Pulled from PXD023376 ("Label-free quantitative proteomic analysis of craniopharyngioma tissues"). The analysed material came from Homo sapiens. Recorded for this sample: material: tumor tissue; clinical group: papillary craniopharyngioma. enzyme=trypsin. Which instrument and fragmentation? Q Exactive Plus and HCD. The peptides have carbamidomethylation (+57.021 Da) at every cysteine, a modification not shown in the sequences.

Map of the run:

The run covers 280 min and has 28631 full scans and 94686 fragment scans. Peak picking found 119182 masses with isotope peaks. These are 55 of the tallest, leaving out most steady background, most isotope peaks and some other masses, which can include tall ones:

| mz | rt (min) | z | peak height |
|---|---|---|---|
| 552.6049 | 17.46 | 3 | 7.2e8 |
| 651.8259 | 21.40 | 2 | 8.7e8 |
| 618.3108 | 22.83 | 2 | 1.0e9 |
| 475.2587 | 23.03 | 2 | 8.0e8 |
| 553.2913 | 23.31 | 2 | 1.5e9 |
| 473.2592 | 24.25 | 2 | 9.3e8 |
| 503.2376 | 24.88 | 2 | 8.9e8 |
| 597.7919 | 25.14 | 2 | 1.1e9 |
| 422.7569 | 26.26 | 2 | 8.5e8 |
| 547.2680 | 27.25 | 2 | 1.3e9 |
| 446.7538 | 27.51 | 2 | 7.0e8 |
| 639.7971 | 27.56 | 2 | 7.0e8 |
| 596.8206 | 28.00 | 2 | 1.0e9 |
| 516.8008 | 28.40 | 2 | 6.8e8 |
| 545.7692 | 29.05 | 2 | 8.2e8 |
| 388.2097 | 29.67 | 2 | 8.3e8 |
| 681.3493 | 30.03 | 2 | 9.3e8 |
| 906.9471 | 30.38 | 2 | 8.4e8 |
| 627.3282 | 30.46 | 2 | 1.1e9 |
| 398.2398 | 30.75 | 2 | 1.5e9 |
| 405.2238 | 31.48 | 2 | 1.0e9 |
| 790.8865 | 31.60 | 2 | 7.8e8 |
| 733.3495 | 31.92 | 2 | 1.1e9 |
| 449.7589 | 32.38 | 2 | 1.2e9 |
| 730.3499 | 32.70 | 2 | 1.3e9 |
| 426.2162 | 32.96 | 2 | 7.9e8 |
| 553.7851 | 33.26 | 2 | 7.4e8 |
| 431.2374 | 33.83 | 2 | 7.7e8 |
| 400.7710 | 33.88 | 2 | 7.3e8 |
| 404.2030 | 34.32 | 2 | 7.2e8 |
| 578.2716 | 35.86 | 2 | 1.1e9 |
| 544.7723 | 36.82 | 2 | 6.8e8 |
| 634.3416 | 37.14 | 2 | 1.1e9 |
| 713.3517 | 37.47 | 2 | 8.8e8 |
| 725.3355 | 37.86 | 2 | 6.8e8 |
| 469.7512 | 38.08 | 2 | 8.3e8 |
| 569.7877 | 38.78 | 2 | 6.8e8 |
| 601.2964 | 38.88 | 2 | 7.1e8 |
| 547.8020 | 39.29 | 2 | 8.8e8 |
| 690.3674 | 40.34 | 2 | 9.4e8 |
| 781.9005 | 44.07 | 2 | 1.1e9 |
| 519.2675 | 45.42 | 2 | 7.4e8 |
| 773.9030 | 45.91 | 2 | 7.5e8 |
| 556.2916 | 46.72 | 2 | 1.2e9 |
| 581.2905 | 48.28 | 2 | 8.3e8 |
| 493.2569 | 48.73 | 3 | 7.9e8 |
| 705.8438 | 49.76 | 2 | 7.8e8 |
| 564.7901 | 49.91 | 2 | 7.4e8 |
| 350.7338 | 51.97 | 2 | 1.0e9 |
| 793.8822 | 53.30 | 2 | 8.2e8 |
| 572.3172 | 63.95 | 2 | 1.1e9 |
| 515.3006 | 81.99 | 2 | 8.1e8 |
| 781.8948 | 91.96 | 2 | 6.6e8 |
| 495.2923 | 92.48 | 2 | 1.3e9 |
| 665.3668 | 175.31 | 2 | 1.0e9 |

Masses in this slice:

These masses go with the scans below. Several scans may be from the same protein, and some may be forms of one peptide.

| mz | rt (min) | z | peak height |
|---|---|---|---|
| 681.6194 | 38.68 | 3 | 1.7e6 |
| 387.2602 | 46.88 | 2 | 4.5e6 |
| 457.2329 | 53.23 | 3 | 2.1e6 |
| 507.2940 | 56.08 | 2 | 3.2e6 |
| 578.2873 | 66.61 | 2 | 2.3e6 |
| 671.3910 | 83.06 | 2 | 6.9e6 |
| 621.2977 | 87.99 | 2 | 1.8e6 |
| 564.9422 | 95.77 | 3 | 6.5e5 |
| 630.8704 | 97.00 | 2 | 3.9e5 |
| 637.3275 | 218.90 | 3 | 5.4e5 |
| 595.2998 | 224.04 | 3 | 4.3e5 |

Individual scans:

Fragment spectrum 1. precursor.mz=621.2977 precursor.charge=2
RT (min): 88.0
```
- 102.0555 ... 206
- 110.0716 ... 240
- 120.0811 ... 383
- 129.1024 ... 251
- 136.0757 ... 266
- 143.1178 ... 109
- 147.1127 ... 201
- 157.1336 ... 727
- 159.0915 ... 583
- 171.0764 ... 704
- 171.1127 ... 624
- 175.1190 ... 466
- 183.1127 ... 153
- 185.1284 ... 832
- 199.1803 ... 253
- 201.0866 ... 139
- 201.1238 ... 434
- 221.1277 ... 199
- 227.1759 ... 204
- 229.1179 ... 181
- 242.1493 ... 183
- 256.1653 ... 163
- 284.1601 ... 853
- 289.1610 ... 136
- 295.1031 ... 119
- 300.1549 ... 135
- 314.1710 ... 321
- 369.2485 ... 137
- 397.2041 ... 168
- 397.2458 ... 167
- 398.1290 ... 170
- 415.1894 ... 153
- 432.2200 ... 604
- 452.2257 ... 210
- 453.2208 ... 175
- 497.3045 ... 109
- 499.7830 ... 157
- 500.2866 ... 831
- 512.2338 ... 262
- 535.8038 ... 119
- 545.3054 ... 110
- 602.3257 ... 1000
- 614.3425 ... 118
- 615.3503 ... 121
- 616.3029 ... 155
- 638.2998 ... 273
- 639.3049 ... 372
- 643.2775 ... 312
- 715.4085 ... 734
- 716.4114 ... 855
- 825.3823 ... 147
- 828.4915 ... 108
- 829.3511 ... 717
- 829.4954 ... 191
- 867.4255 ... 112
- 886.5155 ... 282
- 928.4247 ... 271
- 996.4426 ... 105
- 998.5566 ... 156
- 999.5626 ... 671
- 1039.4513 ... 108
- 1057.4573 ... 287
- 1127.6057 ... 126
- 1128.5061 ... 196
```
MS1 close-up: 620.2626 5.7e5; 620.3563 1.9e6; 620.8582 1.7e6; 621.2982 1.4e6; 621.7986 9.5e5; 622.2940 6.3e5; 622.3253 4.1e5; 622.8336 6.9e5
Explained peaks:
102.0555: E immonium
129.1024: y1-H2O
136.0757: Y immonium
147.1127: y1
157.1336: a2
159.0915: W immonium
185.1284: b2
300.1549: AEV internal
314.1710: b3
397.2041: y3
512.2338: y4
643.2775: y5
829.3511: y6
928.4247: y7
1039.4513: y8-H2O
1057.4573: y8
1128.5061: y9
Peptide: LAEVWMDSYK (confidence 0.99)

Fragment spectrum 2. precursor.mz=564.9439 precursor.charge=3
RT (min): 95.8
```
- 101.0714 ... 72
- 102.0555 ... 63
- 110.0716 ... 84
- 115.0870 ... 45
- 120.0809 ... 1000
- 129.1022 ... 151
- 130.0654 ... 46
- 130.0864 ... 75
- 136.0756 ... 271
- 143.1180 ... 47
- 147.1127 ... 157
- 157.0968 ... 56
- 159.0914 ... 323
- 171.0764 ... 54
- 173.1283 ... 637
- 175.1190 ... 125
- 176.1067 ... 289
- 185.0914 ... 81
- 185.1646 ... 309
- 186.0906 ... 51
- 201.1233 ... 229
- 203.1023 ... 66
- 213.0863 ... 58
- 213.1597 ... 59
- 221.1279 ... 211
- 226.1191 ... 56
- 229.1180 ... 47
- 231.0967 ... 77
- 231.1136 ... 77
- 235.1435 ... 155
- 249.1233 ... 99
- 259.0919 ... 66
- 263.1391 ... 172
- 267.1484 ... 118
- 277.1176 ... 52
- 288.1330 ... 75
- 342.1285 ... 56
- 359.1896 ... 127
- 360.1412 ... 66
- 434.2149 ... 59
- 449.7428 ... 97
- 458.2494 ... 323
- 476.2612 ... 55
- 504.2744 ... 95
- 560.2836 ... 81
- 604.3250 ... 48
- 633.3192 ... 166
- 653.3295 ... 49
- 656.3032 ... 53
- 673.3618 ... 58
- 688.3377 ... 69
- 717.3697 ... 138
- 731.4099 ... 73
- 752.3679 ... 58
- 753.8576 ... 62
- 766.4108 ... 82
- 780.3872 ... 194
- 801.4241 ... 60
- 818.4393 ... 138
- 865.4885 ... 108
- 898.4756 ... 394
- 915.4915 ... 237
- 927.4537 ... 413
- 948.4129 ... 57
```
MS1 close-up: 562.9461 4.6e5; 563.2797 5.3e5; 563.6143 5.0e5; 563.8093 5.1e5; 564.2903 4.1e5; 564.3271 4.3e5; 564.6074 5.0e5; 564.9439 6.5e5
Explained peaks:
101.0714: Q immonium
102.0555: E immonium
110.0716: H immonium
120.0809: F immonium
129.1022: y1-H2O
130.0864: y1-NH3
147.1127: y1
159.0914: W immonium
221.1279: a2
231.1136: b2-H2O
249.1233: b2
342.1285: TEE-H2O internal
360.1412: TEE internal
449.7428: y7 2+
476.2612: PQIH internal
560.2836: y4
673.3618: y5
752.3679: PQIHFE internal
801.4241: y6
898.4756: y7
Peptide: FTEETWPQIHFEK as its M+1 isotope (confidence 0.99)

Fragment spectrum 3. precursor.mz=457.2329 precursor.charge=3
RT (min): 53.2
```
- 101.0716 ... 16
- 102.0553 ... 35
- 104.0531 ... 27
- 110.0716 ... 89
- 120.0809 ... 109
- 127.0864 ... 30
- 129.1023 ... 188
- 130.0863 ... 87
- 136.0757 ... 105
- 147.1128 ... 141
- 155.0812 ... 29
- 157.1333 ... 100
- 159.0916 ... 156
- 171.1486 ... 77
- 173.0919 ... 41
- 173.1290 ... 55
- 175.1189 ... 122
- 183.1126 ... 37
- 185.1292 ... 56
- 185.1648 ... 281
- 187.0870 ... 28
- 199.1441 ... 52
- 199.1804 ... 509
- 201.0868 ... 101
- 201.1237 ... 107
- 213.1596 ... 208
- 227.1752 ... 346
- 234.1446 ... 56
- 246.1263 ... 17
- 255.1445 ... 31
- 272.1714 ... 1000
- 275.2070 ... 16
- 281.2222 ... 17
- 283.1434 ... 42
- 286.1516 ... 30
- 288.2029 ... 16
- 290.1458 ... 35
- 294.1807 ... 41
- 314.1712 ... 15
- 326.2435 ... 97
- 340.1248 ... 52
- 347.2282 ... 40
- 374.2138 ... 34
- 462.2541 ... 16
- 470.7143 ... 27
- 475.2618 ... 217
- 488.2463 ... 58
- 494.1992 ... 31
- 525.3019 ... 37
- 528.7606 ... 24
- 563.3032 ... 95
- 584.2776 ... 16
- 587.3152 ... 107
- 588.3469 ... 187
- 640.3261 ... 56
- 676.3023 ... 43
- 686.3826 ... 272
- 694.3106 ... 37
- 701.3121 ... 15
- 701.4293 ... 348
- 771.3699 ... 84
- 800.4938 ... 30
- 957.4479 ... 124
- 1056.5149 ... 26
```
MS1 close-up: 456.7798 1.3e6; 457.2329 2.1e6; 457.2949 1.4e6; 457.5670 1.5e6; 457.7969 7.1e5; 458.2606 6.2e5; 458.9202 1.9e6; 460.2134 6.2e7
Relative to scan 1, this peptide measures about 128.10 Da heavier. The peaks in common include that scan's b2, b3 and y1. Shifted by that mass: that scan's y3 to 525.3019 (y4 here), y4 to 640.3261 (y5 here), y5 to 771.3699 (y6 here), y6 to 957.4479 (y7 here), y7 to 1056.5149 (y8 here).
Explained peaks:
102.0553: E immonium
104.0531: M immonium
129.1023: y1-H2O
130.0863: y1-NH3
136.0757: Y immonium
147.1128: y1
157.1333: a2
159.0916: W immonium
185.1292: b2
275.2070: y2
314.1712: b3
470.7143: y7-NH3 2+
525.3019: y4
528.7606: y8 2+
584.2776: y9-H2O 2+
640.3261: y5
771.3699: y6
957.4479: y7
1056.5149: y8
Peptide: LAEVWMDSYKK (confidence 0.99)
Probably co-isolated: LVIITAGAR, charge 2, m/z 457.30; its peaks: y1 175.1189, b2 213.1596, b3 326.2435, y4 374.2138, y5 475.2618, y6 588.3469, y7 701.4293, y8 800.4938

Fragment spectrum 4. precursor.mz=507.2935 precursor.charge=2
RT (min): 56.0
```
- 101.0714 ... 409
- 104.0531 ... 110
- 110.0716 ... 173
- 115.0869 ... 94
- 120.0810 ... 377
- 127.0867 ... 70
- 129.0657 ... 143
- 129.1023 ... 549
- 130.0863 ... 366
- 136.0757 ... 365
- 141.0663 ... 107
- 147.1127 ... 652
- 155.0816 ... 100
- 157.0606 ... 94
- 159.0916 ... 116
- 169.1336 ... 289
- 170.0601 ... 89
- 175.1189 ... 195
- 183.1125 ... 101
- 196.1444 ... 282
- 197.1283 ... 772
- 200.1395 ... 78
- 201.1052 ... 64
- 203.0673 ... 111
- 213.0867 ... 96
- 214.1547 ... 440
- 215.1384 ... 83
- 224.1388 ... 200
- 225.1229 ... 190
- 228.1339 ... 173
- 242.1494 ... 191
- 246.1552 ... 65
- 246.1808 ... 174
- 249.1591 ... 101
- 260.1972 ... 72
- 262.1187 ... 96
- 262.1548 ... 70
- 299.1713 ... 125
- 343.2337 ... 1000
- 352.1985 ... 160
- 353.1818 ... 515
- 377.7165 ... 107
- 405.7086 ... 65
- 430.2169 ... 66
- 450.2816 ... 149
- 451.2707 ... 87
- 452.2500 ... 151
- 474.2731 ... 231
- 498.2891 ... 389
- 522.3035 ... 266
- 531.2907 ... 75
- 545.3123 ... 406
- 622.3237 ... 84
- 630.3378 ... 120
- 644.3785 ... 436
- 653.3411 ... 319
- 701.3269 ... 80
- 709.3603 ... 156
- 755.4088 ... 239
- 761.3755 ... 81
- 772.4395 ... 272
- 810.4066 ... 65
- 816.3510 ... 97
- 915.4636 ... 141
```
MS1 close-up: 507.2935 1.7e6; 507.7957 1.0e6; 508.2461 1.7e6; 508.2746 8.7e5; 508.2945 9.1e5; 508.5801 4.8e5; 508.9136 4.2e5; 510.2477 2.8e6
Explained peaks:
101.0714: a1
104.0531: M immonium
129.1023: y1-H2O
130.0863: y1-NH3
147.1127: y1
169.1336: PV-CO internal
197.1283: PV internal
200.1395: QV-CO internal
214.1547: a2
224.1388: b2-H2O
225.1229: b2-NH3
228.1339: QV internal
242.1494: b2
246.1808: y2
299.1713: QVA internal
343.2337: y3
352.1985: b3-H2O
353.1818: b3-NH3
451.2707: b4-H2O
452.2500: b4-NH3
474.2731: y4
498.2891: p-H2O 2+
522.3035: b5-H2O
545.3123: y5
644.3785: y6
653.3411: b6-H2O
755.4088: y7-NH3
772.4395: y7
Peptide: QLQVAMPVK (confidence 0.99)

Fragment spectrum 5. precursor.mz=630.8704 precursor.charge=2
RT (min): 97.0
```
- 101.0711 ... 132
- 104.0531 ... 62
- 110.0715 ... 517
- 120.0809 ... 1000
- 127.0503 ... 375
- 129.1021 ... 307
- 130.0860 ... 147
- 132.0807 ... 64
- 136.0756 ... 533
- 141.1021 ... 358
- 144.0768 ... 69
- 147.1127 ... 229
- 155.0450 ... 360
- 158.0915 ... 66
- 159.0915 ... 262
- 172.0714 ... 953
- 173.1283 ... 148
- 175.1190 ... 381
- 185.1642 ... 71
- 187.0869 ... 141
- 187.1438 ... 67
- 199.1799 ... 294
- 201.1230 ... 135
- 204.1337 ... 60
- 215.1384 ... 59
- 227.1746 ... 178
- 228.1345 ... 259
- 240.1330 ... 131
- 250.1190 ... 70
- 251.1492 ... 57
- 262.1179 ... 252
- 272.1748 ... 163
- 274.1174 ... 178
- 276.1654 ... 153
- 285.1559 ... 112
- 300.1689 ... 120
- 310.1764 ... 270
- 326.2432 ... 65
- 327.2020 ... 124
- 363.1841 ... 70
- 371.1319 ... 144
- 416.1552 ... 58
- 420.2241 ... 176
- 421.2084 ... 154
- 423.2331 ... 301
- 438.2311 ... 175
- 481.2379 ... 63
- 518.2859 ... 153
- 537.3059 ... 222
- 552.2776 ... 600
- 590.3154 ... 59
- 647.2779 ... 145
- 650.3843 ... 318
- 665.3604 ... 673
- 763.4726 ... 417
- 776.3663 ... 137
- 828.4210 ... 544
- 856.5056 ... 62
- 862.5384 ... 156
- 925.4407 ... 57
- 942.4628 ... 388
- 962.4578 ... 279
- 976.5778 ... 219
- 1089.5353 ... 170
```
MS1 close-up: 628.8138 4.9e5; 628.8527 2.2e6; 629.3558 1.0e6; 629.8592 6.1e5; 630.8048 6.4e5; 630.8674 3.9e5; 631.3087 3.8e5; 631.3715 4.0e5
Explained peaks:
101.0711: Q immonium
129.1021: y1-H2O
130.0860: y1-NH3
136.0756: Y immonium
144.0768: a2
147.1127: y1
155.0450: b2-NH3
172.0714: b2
285.1559: b3
310.1764: y2
326.2432: VIL internal
327.2020: INV internal
420.2241: y3-H2O
421.2084: y3-NH3
438.2311: y3
481.2379: b5-NH3
537.3059: y4
650.3843: y5
763.4726: y6
862.5384: y7
976.5778: y8
Peptide: GNINVILVQYK (confidence 0.99)
Probably co-isolated: GNFNYIEFTR, charge 2, m/z 630.80; its peaks: y1 175.1190, y2 276.1654, y3 423.2331, y4 552.2776, y5 665.3604, y6 828.4210, y7 942.4628, y8 1089.5353

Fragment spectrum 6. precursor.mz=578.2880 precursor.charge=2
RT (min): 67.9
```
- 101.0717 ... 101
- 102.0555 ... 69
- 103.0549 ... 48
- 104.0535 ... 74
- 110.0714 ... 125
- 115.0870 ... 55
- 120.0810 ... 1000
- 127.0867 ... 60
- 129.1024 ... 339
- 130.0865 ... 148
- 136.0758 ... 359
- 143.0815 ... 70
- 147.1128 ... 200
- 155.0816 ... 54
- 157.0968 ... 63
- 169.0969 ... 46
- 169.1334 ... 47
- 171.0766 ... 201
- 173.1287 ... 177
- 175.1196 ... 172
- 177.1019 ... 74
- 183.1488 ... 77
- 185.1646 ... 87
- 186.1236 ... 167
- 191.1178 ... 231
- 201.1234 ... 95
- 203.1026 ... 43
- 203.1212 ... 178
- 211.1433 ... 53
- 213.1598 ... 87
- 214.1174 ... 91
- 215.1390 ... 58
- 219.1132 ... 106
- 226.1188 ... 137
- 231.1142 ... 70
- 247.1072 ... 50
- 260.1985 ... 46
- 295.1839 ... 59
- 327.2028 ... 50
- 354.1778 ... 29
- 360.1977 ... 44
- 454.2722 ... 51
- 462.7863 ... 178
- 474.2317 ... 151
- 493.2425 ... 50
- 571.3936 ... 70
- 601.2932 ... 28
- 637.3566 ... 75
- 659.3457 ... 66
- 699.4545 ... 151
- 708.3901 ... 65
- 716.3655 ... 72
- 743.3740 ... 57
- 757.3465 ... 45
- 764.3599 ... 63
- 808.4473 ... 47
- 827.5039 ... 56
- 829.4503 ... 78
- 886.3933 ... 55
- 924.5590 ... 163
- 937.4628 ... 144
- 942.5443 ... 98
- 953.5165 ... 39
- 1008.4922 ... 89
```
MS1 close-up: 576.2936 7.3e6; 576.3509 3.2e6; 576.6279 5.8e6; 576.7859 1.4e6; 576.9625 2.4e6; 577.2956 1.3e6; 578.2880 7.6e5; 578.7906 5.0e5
Explained peaks:
102.0555: E immonium
120.0810: F immonium
129.1024: a2
130.0865: y1-NH3
136.0758: Y immonium
147.1128: y1
157.0968: b2
757.3465: y6
886.3933: y7
Peptide: GVLENEFGYK (confidence 0.90)

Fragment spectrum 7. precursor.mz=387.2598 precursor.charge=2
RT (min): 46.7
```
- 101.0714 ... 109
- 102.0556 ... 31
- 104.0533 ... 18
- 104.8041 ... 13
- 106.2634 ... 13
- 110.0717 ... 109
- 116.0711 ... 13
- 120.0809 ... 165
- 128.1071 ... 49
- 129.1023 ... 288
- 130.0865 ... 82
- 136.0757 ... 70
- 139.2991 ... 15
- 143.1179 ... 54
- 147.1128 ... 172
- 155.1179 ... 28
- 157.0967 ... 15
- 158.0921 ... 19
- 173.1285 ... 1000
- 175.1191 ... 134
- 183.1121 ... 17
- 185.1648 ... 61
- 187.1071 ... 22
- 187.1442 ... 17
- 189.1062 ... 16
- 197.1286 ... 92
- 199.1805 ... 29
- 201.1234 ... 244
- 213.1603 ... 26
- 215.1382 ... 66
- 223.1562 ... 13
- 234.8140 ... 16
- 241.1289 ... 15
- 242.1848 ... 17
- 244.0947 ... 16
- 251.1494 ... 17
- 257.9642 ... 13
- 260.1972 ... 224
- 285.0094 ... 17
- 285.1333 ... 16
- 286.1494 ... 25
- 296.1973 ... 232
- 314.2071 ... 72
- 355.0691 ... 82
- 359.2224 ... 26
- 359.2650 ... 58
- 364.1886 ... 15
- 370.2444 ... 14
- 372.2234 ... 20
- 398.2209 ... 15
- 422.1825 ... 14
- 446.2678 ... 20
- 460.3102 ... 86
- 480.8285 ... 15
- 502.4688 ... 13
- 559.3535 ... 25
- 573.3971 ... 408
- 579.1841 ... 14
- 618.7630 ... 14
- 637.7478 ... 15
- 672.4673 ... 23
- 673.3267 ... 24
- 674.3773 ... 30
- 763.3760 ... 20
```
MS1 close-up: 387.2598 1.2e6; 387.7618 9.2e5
Explained peaks:
129.1023: y1-H2O
130.0865: y1-NH3
147.1128: y1
173.1285: a2
183.1121: b2-H2O
185.1648: VL-CO internal
187.1442: LT-CO internal
197.1286: LT-H2O internal
201.1234: b2
213.1603: VL internal
215.1382: LT internal
242.1848: y2-H2O
260.1972: y2
296.1973: b3-H2O
314.2071: b3
359.2650: y3
460.3102: y4
573.3971: y5
672.4673: y6
Peptide: TVLTVIK (confidence 0.99)

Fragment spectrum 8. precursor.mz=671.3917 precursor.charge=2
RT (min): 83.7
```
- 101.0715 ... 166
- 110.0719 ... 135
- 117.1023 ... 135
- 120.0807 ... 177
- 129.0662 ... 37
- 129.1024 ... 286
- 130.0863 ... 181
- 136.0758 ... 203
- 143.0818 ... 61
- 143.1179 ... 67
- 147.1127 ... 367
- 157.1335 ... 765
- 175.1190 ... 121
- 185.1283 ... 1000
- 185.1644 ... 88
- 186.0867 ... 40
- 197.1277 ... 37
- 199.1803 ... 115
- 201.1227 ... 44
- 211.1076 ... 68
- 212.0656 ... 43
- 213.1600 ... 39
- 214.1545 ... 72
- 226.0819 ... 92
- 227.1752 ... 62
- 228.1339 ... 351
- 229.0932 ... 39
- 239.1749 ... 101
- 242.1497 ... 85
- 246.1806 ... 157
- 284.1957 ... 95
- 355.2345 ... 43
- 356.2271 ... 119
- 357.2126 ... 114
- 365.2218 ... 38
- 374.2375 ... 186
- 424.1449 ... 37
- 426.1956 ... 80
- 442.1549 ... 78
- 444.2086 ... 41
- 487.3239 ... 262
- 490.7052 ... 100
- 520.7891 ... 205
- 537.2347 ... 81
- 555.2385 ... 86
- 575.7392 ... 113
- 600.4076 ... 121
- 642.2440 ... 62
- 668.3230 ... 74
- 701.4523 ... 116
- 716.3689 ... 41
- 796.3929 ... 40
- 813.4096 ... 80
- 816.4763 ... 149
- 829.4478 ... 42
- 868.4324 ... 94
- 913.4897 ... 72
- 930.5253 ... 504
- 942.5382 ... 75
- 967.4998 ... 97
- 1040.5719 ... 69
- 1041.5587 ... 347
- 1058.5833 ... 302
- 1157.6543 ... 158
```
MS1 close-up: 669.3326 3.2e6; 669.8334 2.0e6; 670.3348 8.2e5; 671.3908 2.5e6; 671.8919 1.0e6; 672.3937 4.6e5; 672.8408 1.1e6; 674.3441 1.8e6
Explained peaks:
101.0715: Q immonium
129.1024: y1-H2O
130.0863: y1-NH3
147.1127: y1
157.1335: a2
185.1283: b2
185.1644: LV-CO internal
199.1803: LL-CO internal
213.1600: LV internal
214.1545: LQ-CO internal
227.1752: LL internal
228.1339: VQ internal
242.1497: LQ internal
246.1806: y2
284.1957: b3
355.2345: LLQ internal
356.2271: y3-H2O
357.2126: y3-NH3
374.2375: y3
444.2086: NDTL internal
487.3239: y4
520.7891: y9-H2O 2+
600.4076: y5
701.4523: y6
816.4763: y7
913.4897: y8-NH3
930.5253: y8
1040.5719: y9-H2O
1041.5587: y9-NH3
1058.5833: y9
1157.6543: y10
Peptide: ALVQNDTLLQVK (confidence 0.99)

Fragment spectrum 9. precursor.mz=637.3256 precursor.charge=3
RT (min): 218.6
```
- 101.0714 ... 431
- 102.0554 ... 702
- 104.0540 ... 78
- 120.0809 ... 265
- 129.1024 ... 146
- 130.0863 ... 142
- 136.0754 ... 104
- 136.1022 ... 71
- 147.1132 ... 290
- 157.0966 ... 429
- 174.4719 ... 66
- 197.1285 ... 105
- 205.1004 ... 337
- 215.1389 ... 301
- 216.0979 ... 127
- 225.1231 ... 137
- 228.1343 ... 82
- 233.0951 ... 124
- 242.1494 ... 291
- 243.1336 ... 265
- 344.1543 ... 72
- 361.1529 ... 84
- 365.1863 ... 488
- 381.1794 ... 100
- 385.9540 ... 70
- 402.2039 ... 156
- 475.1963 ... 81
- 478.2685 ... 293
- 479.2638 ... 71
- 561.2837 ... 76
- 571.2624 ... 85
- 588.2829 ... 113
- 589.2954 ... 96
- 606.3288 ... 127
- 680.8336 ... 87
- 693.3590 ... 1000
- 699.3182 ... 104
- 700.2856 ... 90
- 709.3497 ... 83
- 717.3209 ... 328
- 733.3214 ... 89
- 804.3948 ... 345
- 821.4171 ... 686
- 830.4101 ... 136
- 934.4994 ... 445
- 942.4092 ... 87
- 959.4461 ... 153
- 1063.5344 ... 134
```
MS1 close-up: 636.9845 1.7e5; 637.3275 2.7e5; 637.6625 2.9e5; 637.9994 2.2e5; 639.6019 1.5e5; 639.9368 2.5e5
Explained peaks: no ion series assigned
Peptide: no confident match

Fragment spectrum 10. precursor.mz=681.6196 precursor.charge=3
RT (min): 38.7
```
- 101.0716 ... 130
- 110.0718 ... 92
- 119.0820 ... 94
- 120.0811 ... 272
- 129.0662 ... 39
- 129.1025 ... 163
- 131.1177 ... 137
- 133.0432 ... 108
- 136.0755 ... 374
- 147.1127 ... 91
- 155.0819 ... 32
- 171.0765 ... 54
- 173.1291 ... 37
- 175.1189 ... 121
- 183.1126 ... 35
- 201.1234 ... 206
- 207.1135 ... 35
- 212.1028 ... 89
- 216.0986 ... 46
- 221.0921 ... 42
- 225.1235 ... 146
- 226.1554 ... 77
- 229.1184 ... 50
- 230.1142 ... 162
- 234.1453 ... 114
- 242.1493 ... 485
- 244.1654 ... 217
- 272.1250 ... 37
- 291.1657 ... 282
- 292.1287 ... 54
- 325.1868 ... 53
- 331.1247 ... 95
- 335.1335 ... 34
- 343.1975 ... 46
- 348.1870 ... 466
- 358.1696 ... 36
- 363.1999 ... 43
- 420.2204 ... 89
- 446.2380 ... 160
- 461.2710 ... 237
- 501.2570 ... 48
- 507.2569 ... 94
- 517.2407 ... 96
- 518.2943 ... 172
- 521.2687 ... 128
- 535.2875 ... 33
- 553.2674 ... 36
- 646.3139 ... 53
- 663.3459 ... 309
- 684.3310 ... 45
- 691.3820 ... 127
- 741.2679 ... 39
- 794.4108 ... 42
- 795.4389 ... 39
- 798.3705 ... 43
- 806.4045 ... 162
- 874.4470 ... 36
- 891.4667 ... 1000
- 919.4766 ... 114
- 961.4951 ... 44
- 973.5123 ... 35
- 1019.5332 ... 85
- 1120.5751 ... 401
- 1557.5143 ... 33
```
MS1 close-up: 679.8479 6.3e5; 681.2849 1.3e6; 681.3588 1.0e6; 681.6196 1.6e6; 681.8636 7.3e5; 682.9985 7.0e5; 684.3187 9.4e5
Explained peaks:
101.0716: Q immonium
110.0718: H immonium
120.0811: F immonium
129.1025: y1-H2O
133.0432: C(cam) immonium
136.0755: Y immonium
147.1127: y1
226.1554: y2-H2O
244.1654: y2
535.2875: y4
691.3820: y6
741.2679: b6
806.4045: y7
Peptide: ACHDQETCSFDGVYQPK as its M+1 isotope (confidence 0.85)

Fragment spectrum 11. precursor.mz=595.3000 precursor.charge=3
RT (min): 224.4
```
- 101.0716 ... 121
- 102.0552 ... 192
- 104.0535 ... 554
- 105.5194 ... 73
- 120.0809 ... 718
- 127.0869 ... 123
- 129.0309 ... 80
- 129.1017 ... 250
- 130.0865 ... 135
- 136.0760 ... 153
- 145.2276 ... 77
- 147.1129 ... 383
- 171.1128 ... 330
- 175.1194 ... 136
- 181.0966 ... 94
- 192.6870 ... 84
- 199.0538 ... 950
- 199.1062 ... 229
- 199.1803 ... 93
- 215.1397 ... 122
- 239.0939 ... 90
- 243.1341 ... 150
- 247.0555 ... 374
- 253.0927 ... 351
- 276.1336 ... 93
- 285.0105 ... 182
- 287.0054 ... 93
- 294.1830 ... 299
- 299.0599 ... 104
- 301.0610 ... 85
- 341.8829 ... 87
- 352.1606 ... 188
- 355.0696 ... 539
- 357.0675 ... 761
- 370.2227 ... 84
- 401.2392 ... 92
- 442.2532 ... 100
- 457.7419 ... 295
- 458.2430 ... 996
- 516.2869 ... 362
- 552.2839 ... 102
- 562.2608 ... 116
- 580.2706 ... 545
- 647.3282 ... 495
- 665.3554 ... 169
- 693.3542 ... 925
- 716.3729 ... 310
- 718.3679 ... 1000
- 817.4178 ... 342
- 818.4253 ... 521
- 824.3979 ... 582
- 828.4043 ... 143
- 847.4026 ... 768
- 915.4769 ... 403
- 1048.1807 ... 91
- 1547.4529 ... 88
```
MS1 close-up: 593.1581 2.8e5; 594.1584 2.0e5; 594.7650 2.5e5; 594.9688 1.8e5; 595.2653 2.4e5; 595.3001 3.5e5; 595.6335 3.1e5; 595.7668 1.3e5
Explained peaks:
102.0552: E immonium
104.0535: M immonium
175.1194: y1
253.0927: b2
352.1606: b3
516.2869: y4
562.2608: b5-H2O
580.2706: b5
647.3282: y5
665.3554: a6
693.3542: b6
718.3679: y6
824.3979: b7
847.4026: y7
Peptide: DHVLDLMLEAMNNLR (confidence 0.99)

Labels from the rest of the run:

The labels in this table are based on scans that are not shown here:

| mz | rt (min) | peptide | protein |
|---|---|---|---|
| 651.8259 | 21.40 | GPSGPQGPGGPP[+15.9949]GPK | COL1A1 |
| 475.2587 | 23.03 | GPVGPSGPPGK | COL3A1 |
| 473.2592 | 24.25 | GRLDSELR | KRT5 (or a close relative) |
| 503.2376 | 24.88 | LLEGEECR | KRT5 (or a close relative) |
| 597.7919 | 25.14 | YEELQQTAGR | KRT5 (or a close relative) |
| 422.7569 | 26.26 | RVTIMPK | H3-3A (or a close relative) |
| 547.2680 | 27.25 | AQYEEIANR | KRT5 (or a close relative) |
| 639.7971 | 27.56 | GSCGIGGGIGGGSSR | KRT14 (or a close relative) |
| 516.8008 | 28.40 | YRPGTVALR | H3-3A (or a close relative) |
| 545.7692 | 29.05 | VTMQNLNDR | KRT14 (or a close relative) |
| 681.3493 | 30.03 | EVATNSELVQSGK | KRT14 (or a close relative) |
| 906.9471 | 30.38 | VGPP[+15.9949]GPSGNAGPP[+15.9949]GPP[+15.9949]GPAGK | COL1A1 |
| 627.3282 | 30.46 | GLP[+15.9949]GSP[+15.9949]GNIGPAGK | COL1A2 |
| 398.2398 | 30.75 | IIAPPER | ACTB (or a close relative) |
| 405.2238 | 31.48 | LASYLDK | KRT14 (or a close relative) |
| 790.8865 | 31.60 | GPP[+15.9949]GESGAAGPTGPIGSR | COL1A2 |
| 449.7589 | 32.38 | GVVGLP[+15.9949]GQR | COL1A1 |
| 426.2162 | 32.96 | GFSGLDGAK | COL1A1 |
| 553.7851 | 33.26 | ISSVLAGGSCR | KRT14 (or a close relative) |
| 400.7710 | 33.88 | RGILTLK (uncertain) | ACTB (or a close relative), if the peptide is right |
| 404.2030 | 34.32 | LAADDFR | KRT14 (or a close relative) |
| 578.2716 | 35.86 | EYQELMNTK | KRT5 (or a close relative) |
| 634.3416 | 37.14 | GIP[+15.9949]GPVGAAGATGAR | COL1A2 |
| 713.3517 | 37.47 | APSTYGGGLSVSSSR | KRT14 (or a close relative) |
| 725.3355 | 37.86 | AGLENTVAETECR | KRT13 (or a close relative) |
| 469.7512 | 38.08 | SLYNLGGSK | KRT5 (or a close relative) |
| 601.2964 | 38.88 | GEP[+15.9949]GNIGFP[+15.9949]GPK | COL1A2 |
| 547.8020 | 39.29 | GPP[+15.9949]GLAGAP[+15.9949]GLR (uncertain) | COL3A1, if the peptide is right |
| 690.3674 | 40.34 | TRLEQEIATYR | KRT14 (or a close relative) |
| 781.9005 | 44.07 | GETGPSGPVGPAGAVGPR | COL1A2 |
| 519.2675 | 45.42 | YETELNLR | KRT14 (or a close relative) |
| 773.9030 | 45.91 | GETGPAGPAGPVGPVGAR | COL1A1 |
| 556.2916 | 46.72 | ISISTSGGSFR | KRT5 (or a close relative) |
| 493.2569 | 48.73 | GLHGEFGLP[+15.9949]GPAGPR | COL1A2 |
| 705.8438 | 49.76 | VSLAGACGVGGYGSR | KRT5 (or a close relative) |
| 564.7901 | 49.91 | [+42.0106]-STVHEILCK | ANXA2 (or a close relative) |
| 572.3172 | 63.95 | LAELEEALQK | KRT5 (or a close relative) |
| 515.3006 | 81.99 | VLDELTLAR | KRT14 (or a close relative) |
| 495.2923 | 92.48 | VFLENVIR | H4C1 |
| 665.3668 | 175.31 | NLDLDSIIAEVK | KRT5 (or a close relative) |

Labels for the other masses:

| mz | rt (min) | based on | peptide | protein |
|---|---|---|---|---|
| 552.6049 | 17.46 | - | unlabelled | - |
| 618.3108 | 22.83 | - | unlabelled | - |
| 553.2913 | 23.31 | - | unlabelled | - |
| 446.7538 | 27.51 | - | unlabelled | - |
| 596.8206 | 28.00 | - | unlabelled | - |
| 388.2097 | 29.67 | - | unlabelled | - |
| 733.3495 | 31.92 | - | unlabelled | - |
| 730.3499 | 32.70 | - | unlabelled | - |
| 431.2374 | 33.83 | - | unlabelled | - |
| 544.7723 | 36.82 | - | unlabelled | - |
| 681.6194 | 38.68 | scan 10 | ACHDQETCSFDGVYQPK as its M+1 isotope | ENTPD3 |
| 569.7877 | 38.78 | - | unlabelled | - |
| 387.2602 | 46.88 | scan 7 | TVLTVIK | IL1RAP |
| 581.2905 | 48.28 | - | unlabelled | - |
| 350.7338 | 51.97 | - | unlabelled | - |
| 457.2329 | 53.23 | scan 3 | LAEVWMDSYKK | GALNT6 |
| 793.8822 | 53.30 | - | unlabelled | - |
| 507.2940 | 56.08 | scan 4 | QLQVAMPVK | IL1RAP |
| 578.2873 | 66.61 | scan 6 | GVLENEFGYK | IL1RAP |
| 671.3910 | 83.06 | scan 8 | ALVQNDTLLQVK | H1-10 |
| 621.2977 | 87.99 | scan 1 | LAEVWMDSYK | GALNT6 |
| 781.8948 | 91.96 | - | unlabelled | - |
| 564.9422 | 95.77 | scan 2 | FTEETWPQIHFEK as its M+1 isotope | ENTPD3 |
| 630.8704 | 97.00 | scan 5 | GNINVILVQYK | IL1RAP |
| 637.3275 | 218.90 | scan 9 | unlabelled | - |
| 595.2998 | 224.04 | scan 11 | DHVLDLMLEAMNNLR | GALNT6 |

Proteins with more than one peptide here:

- Scans 1, 3 and 11: 3 peptides of Polypeptide N-acetylgalactosaminyltransferase 6 (GALNT6, Q8NCL4). These scans cover residues 51-65 and 431-441 of its 622 residues.
- Scans 2 and 10: 2 peptides of Ectonucleoside triphosphate diphosphohydrolase 3 (ENTPD3, O75355). These scans cover residues 346-362 and 438-450 of its 529 residues.
- Scans 4, 5, 6 and 7: 4 peptides of Interleukin-1 receptor accessory protein (IL1RAP, Q9NPH3). These scans cover residues 427-436, 494-504, 519-525 and 541-549 of its 570 residues.